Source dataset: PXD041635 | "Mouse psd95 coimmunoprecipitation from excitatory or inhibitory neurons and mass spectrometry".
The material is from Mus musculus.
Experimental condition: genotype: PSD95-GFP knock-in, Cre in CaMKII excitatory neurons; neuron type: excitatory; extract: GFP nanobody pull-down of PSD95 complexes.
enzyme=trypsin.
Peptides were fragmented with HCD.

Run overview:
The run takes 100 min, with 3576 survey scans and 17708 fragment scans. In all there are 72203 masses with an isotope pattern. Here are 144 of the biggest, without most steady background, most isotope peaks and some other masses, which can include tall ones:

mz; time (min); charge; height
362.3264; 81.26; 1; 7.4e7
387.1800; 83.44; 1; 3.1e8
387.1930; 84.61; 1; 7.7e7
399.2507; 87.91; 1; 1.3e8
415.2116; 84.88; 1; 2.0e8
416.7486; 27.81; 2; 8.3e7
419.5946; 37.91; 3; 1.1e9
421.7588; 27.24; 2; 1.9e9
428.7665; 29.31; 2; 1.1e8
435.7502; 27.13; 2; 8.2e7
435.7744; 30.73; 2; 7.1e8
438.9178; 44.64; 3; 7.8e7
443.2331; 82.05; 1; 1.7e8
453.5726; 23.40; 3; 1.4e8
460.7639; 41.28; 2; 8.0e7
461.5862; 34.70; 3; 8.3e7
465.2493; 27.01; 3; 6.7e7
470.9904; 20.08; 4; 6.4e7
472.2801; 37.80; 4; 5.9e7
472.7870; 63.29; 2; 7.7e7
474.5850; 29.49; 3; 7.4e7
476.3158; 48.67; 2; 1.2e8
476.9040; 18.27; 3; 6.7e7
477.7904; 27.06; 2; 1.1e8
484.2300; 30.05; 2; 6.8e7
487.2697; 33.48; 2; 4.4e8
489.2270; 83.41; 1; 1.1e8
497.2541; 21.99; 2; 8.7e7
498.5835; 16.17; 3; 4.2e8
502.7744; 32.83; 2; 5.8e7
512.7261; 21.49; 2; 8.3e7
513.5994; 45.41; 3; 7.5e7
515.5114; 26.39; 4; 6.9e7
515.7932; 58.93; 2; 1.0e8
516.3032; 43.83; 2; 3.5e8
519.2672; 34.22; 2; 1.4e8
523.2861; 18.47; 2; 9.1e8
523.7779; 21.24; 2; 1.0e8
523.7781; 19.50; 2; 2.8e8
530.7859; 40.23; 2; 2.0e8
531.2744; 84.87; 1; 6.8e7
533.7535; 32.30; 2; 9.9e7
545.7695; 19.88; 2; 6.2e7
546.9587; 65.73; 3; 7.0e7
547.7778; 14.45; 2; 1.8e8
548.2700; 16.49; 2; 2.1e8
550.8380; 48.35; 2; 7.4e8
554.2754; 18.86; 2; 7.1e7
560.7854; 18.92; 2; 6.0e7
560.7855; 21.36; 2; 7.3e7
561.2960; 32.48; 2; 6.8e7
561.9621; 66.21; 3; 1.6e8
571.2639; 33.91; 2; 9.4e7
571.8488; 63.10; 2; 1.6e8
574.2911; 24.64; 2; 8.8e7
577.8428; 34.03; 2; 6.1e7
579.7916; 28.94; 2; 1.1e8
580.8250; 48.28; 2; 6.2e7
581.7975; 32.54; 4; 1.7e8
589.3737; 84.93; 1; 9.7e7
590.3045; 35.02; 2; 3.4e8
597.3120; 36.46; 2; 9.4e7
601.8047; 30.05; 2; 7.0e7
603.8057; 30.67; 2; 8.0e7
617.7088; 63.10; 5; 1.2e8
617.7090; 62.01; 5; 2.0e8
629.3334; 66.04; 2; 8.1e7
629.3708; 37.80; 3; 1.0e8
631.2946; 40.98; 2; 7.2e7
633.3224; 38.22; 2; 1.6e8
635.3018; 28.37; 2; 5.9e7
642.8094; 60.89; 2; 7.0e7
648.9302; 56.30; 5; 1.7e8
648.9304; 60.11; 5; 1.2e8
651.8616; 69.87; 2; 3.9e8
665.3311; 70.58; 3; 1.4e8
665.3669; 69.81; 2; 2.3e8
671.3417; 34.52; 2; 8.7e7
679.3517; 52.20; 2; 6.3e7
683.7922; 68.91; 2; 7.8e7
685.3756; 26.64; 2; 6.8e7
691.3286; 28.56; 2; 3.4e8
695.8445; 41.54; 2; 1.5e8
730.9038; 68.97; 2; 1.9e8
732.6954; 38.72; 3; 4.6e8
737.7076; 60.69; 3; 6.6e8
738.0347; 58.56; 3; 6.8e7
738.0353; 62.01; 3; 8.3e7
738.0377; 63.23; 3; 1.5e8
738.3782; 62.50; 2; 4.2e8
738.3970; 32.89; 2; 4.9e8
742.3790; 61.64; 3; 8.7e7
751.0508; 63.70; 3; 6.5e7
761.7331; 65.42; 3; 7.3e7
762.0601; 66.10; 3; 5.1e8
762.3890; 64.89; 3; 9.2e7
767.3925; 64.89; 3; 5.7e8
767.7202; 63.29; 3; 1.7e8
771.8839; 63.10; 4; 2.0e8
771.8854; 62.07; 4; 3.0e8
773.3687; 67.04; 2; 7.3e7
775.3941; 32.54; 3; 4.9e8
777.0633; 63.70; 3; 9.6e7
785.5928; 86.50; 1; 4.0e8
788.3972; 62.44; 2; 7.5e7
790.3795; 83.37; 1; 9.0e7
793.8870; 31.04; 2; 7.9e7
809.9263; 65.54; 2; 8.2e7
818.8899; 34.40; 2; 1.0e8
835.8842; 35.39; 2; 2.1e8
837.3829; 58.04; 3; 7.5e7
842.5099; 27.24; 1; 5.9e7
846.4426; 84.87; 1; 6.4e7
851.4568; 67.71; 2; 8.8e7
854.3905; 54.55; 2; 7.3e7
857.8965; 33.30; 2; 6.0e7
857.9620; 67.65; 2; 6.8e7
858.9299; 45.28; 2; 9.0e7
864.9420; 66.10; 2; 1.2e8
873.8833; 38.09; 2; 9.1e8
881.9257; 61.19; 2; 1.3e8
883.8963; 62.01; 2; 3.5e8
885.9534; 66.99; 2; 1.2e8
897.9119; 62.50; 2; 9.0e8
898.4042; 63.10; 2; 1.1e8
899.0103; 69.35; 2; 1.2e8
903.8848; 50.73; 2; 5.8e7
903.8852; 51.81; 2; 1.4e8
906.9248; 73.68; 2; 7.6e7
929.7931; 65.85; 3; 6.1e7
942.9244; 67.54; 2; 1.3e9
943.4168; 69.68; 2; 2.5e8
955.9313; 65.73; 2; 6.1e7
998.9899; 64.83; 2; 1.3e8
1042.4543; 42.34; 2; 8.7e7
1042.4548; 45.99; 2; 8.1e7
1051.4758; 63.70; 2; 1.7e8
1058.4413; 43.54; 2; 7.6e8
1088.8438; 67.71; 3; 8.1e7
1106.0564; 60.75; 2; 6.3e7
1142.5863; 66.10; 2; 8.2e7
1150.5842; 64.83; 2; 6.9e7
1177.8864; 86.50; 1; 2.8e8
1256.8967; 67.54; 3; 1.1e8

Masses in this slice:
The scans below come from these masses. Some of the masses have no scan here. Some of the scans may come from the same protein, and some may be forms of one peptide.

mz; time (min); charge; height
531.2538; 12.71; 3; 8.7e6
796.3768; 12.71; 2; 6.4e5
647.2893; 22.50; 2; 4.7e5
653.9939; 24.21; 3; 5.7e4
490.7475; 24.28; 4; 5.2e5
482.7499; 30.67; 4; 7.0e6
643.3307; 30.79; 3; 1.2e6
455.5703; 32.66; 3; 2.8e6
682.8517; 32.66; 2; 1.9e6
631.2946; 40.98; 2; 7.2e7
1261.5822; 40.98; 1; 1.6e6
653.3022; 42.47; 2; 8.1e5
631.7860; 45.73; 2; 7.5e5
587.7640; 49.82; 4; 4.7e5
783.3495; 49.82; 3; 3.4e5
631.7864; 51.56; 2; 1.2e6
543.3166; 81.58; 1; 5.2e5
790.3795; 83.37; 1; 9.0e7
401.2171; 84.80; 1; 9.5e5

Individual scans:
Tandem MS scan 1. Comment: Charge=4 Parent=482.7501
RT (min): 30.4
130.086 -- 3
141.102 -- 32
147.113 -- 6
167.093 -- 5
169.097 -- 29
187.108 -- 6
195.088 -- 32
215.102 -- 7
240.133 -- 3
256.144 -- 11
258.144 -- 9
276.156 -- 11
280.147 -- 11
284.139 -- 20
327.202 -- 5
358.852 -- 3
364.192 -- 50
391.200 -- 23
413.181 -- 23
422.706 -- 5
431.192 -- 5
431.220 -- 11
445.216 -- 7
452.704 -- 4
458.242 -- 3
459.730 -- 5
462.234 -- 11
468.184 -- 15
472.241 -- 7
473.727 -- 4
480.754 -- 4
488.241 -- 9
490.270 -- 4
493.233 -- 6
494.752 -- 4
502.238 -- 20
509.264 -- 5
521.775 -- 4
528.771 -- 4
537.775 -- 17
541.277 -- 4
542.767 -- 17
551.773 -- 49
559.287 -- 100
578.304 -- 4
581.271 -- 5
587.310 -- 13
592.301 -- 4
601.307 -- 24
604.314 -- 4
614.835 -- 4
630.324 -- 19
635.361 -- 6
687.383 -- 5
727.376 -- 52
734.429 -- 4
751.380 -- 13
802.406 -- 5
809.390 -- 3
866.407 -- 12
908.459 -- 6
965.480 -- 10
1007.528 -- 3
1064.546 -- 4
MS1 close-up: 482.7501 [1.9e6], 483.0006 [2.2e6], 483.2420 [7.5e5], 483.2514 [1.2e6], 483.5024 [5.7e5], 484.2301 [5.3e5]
Leading candidate: HGTGDKHGVVGGVPAPWEK, probability 0.99
Fragment annotation:
147.113	y1
276.156	y2
462.234	y3
559.287	y4
280.147	y4^2
630.324	y5
727.376	y6
364.192	y6^2
195.088	b2
468.184	b5
445.216	b9^2
494.752	b10^2
551.773	b12^2
601.307	b13^2
130.086	y1-17
258.144	y2-18
541.277	y4-18
542.767	b12-18^2
592.301	b13-18^2
167.093	a2
141.102	internal PA-28
169.097	internal PA
256.144	internal PW-28
284.139	internal PW
413.181	internal PWE
581.271	internal PAPWE

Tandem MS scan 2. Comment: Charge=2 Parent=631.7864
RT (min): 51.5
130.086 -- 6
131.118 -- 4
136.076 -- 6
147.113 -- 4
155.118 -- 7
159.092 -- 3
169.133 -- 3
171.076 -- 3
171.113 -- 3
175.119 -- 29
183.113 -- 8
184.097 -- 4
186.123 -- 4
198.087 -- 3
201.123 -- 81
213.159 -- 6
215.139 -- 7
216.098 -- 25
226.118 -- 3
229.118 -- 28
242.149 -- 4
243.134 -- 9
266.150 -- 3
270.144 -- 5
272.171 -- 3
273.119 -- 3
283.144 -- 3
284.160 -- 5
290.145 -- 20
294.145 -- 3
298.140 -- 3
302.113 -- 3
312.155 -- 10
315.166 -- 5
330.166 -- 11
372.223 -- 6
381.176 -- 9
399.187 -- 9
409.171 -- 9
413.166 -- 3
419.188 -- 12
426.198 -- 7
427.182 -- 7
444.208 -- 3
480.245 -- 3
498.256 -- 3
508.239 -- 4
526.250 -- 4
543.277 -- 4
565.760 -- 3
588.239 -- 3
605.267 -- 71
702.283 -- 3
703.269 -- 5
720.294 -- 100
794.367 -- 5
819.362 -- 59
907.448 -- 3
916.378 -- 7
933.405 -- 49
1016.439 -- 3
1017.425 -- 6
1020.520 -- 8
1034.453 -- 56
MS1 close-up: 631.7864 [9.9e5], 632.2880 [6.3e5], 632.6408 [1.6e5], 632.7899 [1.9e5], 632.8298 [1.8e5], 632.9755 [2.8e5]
Leading candidate: N[Deamidated]LTNVDWEDR, probability 0.98
Fragment annotation:
175.119	y1
290.145	y2
419.188	y3
605.267	y4
720.294	y5
819.362	y6
933.405	y7
1034.453	y8
229.118	b2
330.166	b3
444.208	b4
543.277	b5
273.119	y2-17
588.239	y4-17
702.283	y5-18
703.269	y5-17
916.378	y7-17
1016.439	y8-18
1017.425	y8-17
565.760	y9-17^2
312.155	b3-18
426.198	b4-18
427.182	b4-17
526.250	b5-17
201.123	a2
198.087	internal TN-18
215.139	internal LT
216.098	internal TN
302.113	internal DW
315.166	internal TNV
159.092	immonium W

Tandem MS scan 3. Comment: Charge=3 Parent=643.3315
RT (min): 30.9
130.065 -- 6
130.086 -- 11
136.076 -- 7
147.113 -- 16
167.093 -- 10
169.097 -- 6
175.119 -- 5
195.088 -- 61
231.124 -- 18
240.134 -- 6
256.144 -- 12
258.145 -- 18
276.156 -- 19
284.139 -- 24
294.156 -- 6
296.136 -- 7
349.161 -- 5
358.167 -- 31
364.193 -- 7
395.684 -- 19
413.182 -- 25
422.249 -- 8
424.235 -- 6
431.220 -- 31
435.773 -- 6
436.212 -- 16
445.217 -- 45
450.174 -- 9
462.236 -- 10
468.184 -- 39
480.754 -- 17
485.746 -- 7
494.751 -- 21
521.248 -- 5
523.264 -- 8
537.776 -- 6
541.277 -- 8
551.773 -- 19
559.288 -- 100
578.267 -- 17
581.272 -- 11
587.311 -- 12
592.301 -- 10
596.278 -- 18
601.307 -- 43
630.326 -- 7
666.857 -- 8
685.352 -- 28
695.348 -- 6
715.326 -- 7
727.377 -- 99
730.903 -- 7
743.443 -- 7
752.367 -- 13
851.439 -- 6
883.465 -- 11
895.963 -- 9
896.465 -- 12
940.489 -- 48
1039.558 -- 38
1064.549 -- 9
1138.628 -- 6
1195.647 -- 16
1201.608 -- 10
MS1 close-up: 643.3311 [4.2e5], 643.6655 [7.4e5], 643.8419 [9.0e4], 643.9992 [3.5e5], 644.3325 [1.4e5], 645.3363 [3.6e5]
The same neutral mass as scan 1, at another charge. Shared peaks include that scan's b13^2, y1, y2, y3, y4, y5, y6 and y6^2.
Leading candidate: HGTGDKHGVVGGVPAPWEK, probability 0.99
Fragment annotation:
147.113	y1
276.156	y2
462.236	y3
559.288	y4
630.326	y5
727.377	y6
364.193	y6^2
883.465	y8
940.489	y9
1039.558	y10
1138.628	y11
1195.647	y12
666.857	y13^2
730.903	y14^2
895.963	y18^2
195.088	b2
296.136	b3
468.184	b5
596.278	b6
395.684	b8^2
445.217	b9^2
494.751	b10^2
523.264	b11^2
551.773	b12^2
1201.608	b13
601.307	b13^2
685.352	b15^2
130.086	y1-17
258.145	y2-18
541.277	y4-18
450.174	b5-18
578.267	b6-18
715.326	b7-18
358.167	b7-18^2
436.212	b9-18^2
485.746	b10-18^2
592.301	b13-18^2
167.093	a2
169.097	internal PA
256.144	internal PW-28
284.139	internal PW
294.156	internal HGV
413.182	internal PWE
422.249	internal KHGV
581.272	internal PAPWE
896.465	y18^2 M+1

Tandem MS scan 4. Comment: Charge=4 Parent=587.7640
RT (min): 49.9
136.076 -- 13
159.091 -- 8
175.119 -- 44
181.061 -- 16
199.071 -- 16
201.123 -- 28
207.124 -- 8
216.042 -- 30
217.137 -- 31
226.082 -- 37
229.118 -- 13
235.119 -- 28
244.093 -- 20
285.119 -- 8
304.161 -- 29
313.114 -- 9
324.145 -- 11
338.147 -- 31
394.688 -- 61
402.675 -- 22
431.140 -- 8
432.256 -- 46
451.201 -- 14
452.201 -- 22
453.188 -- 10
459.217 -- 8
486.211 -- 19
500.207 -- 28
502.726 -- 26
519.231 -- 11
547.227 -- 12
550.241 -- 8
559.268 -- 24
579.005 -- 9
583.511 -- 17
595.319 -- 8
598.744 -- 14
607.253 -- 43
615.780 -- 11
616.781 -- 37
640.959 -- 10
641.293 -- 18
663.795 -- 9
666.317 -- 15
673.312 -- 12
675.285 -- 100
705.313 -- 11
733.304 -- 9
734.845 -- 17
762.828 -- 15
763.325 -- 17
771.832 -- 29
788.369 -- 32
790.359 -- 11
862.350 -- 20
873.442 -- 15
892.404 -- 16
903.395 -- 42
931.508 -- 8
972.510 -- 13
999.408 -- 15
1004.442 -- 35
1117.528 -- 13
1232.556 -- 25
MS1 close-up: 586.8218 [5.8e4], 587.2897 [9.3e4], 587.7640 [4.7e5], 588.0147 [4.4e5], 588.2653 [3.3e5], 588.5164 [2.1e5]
Leading candidate: ENSPHWEHVDLTDIY[Phospho]KER, probability 0.99
Fragment annotation:
175.119	y1
304.161	y2
432.256	y3
675.285	y4
338.147	y4^2
788.369	y5
394.688	y5^2
903.395	y6
452.201	y6^2
1004.442	y7
502.726	y7^2
1117.528	y8
559.268	y8^2
1232.556	y9
616.781	y9^2
666.317	y10^2
734.845	y11^2
892.404	y13^2
640.959	y14^3
673.312	y15^3
244.093	b2
790.359	y12-18^2
226.082	b2-18
313.114	b3-18
547.227	b5-18
733.304	b6-18
862.350	b7-18
999.408	b8-18
500.207	b8-18^2
607.253	b10-18^2
663.795	b11-18^2
771.832	b13-18^2
583.511	p-17^4
201.123	internal DL-28
207.124	internal PH-28
229.118	internal DL
235.119	internal PH
324.145	internal HW
453.188	internal HWE
550.241	internal PHWE
136.076	immonium Y
159.091	immonium W
216.042	immonium Y(ph)
641.293	y14^3 M+1

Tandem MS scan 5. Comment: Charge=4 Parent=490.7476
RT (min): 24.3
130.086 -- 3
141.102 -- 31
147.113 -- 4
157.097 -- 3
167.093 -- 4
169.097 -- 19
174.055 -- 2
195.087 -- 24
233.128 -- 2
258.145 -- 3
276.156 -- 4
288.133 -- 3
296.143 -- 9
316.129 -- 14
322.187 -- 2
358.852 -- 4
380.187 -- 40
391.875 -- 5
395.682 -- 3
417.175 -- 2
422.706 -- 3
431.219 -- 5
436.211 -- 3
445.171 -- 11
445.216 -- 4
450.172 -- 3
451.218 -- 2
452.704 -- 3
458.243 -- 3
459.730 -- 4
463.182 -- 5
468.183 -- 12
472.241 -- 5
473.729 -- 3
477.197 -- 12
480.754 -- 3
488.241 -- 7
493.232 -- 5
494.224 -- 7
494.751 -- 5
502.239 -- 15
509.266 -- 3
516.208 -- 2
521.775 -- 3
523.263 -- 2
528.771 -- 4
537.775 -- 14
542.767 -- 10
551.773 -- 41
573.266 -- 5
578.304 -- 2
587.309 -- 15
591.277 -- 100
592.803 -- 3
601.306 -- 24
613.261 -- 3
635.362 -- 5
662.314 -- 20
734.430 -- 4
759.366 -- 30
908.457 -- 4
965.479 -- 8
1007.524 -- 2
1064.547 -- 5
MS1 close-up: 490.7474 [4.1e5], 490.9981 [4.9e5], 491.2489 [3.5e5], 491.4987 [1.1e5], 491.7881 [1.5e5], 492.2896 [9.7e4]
Compared with scan 3, this peptide measures about 31.99 Da heavier. The peaks in common include that scan's b8^2, b9^2, b10^2, b11^2, b12^2, b13^2, y1 and y2. Shifted by that mass, divided by the ion's charge: scan 3's y3 to 494.224, y4 to 591.277, y5 to 662.314, y6 to 759.366, y6^2 to 380.187.
Leading candidate: HGTGDKHGVVGGVPAPW[Dioxidation]EK, probability 0.90
Fragment annotation:
147.113	y1
276.156	y2
494.224	y3
591.277	y4
296.143	y4^2
662.314	y5
759.366	y6
380.187	y6^2
195.087	b2
468.183	b5
395.682	b8^2
445.216	b9^2
494.751	b10^2
523.263	b11^2
551.773	b12^2
601.306	b13^2
130.086	y1-17
258.145	y2-18
477.197	y3-17
573.266	y4-18
450.172	b5-18
436.211	b9-18^2
542.767	b12-18^2
167.093	a2
141.102	internal PA-28
157.097	internal GV
169.097	internal PA
288.133	internal PW[Dioxidation]-28
316.129	internal PW[Dioxidation]
445.171	internal PW[Dioxidation]E
516.208	internal APW[Dioxidation]E
613.261	internal PAPW[Dioxidation]E

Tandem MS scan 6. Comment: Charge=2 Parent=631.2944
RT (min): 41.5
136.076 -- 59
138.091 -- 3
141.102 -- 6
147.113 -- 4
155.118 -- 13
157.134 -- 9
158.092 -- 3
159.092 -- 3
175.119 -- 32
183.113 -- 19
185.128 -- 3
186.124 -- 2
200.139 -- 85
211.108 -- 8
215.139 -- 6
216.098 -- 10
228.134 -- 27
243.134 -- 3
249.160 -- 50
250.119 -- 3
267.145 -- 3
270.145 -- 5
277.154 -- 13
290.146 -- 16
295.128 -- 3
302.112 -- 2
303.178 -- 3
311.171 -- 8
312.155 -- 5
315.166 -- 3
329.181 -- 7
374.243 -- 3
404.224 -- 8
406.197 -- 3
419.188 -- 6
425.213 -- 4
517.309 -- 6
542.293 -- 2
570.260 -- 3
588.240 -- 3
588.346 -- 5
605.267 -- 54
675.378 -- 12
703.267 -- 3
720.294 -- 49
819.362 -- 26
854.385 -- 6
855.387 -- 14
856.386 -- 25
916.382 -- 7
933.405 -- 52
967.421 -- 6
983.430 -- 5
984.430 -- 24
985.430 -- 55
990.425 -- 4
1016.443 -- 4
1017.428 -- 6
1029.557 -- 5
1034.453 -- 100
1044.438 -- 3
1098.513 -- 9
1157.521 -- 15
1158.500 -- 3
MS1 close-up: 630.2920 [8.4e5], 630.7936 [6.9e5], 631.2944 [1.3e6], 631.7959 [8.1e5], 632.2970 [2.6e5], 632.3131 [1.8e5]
Against scan 2, the neutral mass is about 0.98 Da lighter. Recurring here: that scan's y1, y2, y3, y4, y5, y6, y7 and y8. Moved by the same mass: that scan's b2 to 228.134, b3 to 329.181, b5 to 542.293.
Leading candidate: NLTNVDWEDR, probability 0.99
Fragment annotation:
175.119	y1
290.146	y2
419.188	y3
605.267	y4
720.294	y5
819.362	y6
933.405	y7
1034.453	y8
228.134	b2
329.181	b3
542.293	b5
158.092	y1-17
588.240	y4-17
703.267	y5-17
916.382	y7-17
1016.443	y8-18
1017.428	y8-17
211.108	b2-17
311.171	b3-18
312.155	b3-17
425.213	b4-18
200.139	a2
215.139	internal LT
216.098	internal TN
302.112	internal DW
315.166	internal TNV
159.092	immonium W

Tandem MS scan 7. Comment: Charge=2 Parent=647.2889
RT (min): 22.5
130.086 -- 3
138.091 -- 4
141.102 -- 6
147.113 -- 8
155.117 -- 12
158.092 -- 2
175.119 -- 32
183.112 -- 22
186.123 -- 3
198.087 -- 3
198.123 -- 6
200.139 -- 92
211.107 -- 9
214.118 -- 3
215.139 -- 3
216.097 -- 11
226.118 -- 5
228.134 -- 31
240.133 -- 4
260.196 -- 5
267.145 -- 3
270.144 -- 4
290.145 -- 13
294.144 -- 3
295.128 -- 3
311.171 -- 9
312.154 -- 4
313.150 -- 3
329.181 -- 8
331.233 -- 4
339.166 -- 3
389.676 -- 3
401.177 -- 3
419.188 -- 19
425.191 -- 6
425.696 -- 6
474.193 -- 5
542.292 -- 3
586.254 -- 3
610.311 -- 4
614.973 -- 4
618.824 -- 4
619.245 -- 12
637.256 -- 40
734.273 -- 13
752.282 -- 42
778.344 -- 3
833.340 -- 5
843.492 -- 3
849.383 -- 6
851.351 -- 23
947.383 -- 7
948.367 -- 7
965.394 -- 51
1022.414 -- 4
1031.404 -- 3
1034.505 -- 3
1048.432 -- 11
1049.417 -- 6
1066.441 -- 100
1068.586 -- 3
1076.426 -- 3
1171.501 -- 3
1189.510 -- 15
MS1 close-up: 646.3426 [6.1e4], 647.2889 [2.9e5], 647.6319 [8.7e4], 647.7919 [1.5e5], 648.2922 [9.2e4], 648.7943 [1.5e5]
Compared with scan 6, this peptide measures about 31.99 Da heavier. The peaks in common include scan 6's b2, b3, b5, y1, y2 and y3. Shifted by that mass: scan 6's y4 to 637.256, y5 to 752.282, y6 to 851.351, y7 to 965.394, y8 to 1066.441.
Leading candidate: NLTNVDW[Dioxidation]EDR, probability 0.90
Fragment annotation:
175.119	y1
290.145	y2
419.188	y3
637.256	y4
752.282	y5
851.351	y6
965.394	y7
1066.441	y8
228.134	b2
329.181	b3
542.292	b5
158.092	y1-17
401.177	y3-18
619.245	y4-18
734.273	y5-18
833.340	y6-18
947.383	y7-18
948.367	y7-17
474.193	y7-18^2
1048.432	y8-18
1049.417	y8-17
211.107	b2-17
311.171	b3-18
312.154	b3-17
200.139	a2
186.123	internal NV-28
198.087	internal TN-18
214.118	internal NV
215.139	internal LT
216.097	internal TN

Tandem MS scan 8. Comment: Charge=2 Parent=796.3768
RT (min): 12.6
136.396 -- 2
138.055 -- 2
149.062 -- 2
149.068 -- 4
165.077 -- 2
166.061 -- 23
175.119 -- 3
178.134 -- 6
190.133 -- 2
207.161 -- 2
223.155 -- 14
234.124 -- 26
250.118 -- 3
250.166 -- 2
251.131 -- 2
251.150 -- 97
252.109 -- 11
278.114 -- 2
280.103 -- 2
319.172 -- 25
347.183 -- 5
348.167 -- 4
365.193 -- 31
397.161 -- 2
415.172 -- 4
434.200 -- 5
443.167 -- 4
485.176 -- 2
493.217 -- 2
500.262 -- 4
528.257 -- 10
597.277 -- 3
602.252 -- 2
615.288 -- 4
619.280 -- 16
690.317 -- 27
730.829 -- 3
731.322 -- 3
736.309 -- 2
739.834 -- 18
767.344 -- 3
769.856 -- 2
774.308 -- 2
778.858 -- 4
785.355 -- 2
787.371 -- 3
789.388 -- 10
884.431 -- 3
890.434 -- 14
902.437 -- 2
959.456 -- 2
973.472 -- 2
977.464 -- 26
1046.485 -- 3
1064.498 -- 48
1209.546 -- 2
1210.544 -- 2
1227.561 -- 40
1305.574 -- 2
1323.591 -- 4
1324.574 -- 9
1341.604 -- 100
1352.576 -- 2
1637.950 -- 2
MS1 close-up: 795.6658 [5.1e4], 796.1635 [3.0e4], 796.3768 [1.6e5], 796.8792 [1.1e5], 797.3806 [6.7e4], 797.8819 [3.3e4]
Leading candidate: LHNYSSTVAGQN[Deamidated]SGR, probability 0.99
Fragment annotation:
175.119	y1
319.172	y3
434.200	y4
619.280	y6
690.317	y7
789.388	y8
890.434	y9
977.464	y10
1064.498	y11
1227.561	y12
1341.604	y13
739.834	y14^2
251.150	b2
365.193	b3
528.257	b4
615.288	b5
902.437	b8
973.472	b9
602.252	y6-17
959.456	y10-18
1046.485	y11-18
1209.546	y12-18
1210.544	y12-17
1323.591	y13-18
1324.574	y13-17
730.829	y14-18^2
731.322	y14-17^2
347.183	b3-18
348.167	b3-17
597.277	b5-18
785.355	b7-18
884.431	b8-18
223.155	a2
500.262	a4
787.371	p-18^2
250.118	internal NY-28
252.109	internal HN
278.114	internal NY
415.172	internal HNY

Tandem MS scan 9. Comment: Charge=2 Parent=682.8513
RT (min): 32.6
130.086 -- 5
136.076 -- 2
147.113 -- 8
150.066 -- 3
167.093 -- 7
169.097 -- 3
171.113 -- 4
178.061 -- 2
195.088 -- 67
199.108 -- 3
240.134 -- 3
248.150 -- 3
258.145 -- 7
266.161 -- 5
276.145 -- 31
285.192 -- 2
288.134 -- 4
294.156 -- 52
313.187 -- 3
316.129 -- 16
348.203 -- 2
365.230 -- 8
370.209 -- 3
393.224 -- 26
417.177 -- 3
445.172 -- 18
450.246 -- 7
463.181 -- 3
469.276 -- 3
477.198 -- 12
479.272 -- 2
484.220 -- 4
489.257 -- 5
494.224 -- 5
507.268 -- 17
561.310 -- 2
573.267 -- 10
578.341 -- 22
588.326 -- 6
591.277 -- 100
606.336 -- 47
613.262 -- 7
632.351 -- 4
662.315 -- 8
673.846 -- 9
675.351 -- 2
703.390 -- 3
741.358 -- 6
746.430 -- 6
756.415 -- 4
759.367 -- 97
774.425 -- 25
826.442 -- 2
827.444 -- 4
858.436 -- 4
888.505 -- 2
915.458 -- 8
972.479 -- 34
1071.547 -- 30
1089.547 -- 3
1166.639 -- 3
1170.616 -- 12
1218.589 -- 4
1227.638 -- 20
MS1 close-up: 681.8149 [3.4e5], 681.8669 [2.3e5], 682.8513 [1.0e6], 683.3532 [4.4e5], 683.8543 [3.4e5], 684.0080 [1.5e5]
Relative to scan 5, this peptide measures about 595.27 Da lighter. Recurring here: that scan's b2, y1, y3, y4, y5 and y6.
Leading candidate: HGVVGGVPAPW[Dioxidation]EK, probability 0.90
Fragment annotation:
147.113	y1
494.224	y3
591.277	y4
662.315	y5
759.367	y6
858.436	y7
915.458	y8
972.479	y9
1071.547	y10
1170.616	y11
1227.638	y12
195.088	b2
294.156	b3
393.224	b4
450.246	b5
507.268	b6
606.336	b7
703.390	b8
774.425	b9
1089.547	b11
1218.589	b12
130.086	y1-17
258.145	y2-18
477.198	y3-17
573.267	y4-18
741.358	y6-18
276.145	b3-18
489.257	b6-18
588.326	b7-18
756.415	b9-18
167.093	a2
266.161	a3
365.230	a4
479.272	a6
578.341	a7
746.430	a9
673.846	p-18^2
169.097	internal PA
288.134	internal PW[Dioxidation]-28
313.187	internal GVVG
316.129	internal PW[Dioxidation]
445.172	internal PW[Dioxidation]E
484.220	internal PAPW[Dioxidation]
613.262	internal PAPW[Dioxidation]E

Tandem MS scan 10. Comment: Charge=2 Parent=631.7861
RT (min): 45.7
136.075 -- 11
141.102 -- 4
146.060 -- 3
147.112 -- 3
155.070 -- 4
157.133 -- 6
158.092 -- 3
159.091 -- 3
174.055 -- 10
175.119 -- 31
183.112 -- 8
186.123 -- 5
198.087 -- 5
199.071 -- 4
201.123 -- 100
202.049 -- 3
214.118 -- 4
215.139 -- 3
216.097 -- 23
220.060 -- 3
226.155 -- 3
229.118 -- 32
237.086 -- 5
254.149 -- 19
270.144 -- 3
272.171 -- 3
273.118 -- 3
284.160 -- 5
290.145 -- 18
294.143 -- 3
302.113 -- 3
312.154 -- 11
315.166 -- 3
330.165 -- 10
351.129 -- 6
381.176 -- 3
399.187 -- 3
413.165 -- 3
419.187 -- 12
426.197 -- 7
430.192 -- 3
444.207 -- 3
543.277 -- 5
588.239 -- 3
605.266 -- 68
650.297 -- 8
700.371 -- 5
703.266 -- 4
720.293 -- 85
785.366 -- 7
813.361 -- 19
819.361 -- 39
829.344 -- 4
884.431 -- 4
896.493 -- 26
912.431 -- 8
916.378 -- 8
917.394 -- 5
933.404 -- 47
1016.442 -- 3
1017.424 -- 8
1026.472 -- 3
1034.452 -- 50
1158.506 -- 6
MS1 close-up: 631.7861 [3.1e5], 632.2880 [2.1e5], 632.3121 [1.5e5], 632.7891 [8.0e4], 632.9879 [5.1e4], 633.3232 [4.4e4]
The same precursor as scan 2, but 6 min earlier. Shared peaks include that scan's y1, y2, y3, y4, y5, y6, y7 and y8.
Leading candidate: N[Deamidated]LTNVDWEDR, probability 0.98
Fragment annotation:
175.119	y1
290.145	y2
419.187	y3
605.266	y4
720.293	y5
819.361	y6
933.404	y7
1034.452	y8
229.118	b2
330.165	b3
444.207	b4
543.277	b5
158.092	y1-17
273.118	y2-17
588.239	y4-17
703.266	y5-17
916.378	y7-17
1016.442	y8-18
1017.424	y8-17
312.154	b3-18
426.197	b4-18
201.123	a2
186.123	internal NV-28
198.087	internal TN-18
214.118	internal NV
215.139	internal LT
216.097	internal TN
302.113	internal DW
315.166	internal TNV
430.192	internal TNVD
159.091	immonium W

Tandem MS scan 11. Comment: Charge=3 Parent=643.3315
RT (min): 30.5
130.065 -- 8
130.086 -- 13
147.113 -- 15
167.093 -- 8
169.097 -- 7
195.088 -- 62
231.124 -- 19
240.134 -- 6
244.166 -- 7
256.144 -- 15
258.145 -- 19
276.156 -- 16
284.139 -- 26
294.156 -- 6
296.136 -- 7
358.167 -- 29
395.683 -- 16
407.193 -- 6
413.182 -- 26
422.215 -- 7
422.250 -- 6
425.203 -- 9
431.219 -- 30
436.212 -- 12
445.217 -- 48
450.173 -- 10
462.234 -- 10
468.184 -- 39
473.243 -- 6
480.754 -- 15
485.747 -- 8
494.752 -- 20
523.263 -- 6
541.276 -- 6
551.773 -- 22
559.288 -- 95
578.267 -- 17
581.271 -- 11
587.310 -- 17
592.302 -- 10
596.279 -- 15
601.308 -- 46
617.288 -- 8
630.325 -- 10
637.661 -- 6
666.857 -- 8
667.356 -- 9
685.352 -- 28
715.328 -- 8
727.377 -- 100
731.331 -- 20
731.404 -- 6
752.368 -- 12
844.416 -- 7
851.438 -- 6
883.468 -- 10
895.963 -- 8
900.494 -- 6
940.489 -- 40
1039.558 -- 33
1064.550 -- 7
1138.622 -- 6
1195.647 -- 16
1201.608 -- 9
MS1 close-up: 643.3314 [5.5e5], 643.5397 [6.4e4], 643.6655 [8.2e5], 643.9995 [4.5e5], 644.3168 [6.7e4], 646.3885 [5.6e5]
Same precursor as scan 3 and at about the same time. Shared peaks include scan 3's y6, y8, y9, y10, y11, y12, y13^2 and y18^2.
Leading candidate: HGTGDKHGVVGGVPAPWEK, probability 0.99
Fragment annotation:
147.113	y1
276.156	y2
462.234	y3
559.288	y4
630.325	y5
727.377	y6
883.468	y8
940.489	y9
1039.558	y10
1138.622	y11
1195.647	y12
666.857	y13^2
895.963	y18^2
195.088	b2
296.136	b3
468.184	b5
596.279	b6
395.683	b8^2
445.217	b9^2
494.752	b10^2
523.263	b11^2
551.773	b12^2
1201.608	b13
601.308	b13^2
685.352	b15^2
130.086	y1-17
258.145	y2-18
541.276	y4-18
450.173	b5-18
578.267	b6-18
715.328	b7-18
358.167	b7-18^2
436.212	b9-18^2
485.747	b10-18^2
592.302	b13-18^2
167.093	a2
637.661	p-17^3
169.097	internal PA
256.144	internal PW-28
284.139	internal PW
294.156	internal HGV
413.182	internal PWE
422.250	internal KHGV
581.271	internal PAPWE
667.356	y13^2 M+1

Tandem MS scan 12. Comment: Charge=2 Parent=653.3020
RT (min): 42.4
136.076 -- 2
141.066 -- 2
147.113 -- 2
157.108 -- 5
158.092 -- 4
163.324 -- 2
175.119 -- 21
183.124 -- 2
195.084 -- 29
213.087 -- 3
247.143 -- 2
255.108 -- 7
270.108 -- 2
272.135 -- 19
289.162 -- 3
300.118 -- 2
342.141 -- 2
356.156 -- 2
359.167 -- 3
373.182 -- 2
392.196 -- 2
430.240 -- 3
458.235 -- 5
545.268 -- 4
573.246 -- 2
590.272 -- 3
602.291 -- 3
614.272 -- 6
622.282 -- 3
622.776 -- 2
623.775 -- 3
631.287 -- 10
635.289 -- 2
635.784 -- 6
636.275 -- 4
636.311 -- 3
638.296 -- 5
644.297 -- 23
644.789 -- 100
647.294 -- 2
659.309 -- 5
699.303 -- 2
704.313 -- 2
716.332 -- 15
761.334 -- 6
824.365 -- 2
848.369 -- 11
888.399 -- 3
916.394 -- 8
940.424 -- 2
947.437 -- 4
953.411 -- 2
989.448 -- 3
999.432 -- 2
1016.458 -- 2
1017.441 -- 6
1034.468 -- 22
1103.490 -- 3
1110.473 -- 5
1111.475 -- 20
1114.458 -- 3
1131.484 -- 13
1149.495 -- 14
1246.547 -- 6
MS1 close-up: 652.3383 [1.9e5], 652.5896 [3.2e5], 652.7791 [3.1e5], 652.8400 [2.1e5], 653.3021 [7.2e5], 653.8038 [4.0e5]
Leading candidate: RDSVSGGGPCTNR, probability 0.99
Fragment annotation:
175.119	y1
289.162	y2
590.272	y5
647.294	y6
704.313	y7
761.334	y8
848.369	y9
947.437	y10
1034.468	y11
1149.495	y12
272.135	b2
359.167	b3
458.235	b4
545.268	b5
602.291	b6
659.309	b7
716.332	b8
916.394	b10
1017.441	b11
1131.484	b12
157.108	y1-18
158.092	y1-17
373.182	y3-17
573.246	y5-17
1016.458	y11-18
255.108	b2-17
342.141	b3-17
699.303	b8-17
999.432	b11-18
1114.458	b12-17
430.240	a4
888.399	a10
989.448	a11
1103.490	a12
644.297	p-18^2
644.789	p-17^2

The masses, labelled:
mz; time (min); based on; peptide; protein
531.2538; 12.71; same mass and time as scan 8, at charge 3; LHNYSSTVAGQN[Deamidated]SGR; Grin2b
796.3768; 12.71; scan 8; LHNYSSTVAGQN[Deamidated]SGR; Grin2b
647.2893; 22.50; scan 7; NLTNVDW[Dioxidation]EDR; Grin2b
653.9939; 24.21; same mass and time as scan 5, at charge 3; HGTGDKHGVVGGVPAPW[Dioxidation]EK; Grin2b
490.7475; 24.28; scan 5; HGTGDKHGVVGGVPAPW[Dioxidation]EK; Grin2b
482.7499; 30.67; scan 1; HGTGDKHGVVGGVPAPWEK; Grin2b
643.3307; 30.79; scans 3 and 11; HGTGDKHGVVGGVPAPWEK; Grin2b
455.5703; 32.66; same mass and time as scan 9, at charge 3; HGVVGGVPAPW[Dioxidation]EK; Grin2b
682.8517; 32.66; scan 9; HGVVGGVPAPW[Dioxidation]EK; Grin2b
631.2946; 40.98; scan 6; NLTNVDWEDR; Grin2b
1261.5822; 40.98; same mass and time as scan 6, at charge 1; NLTNVDWEDR; Grin2b
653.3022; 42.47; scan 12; RDSVSGGGPCTNR; Grin2b
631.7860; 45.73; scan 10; N[Deamidated]LTNVDWEDR; Grin2b
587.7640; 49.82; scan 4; ENSPHWEHVDLTDIY[Phospho]KER; Grin2b
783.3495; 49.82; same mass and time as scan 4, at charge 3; ENSPHWEHVDLTDIY[Phospho]KER; Grin2b
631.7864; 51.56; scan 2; N[Deamidated]LTNVDWEDR; Grin2b
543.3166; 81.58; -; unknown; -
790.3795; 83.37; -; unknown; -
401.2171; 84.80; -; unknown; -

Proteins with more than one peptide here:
- Scans 1, 2, 3, 4, 5, 6, 7, 8, 9, 10, 11 and 12: 6 peptides of Glutamate receptor ionotropic, NMDA 2B (Grin2b, Q01097). These scans cover residues 1141-1158, 1164-1176, 1181-1209 and 1222-1236 of its 1482 residues.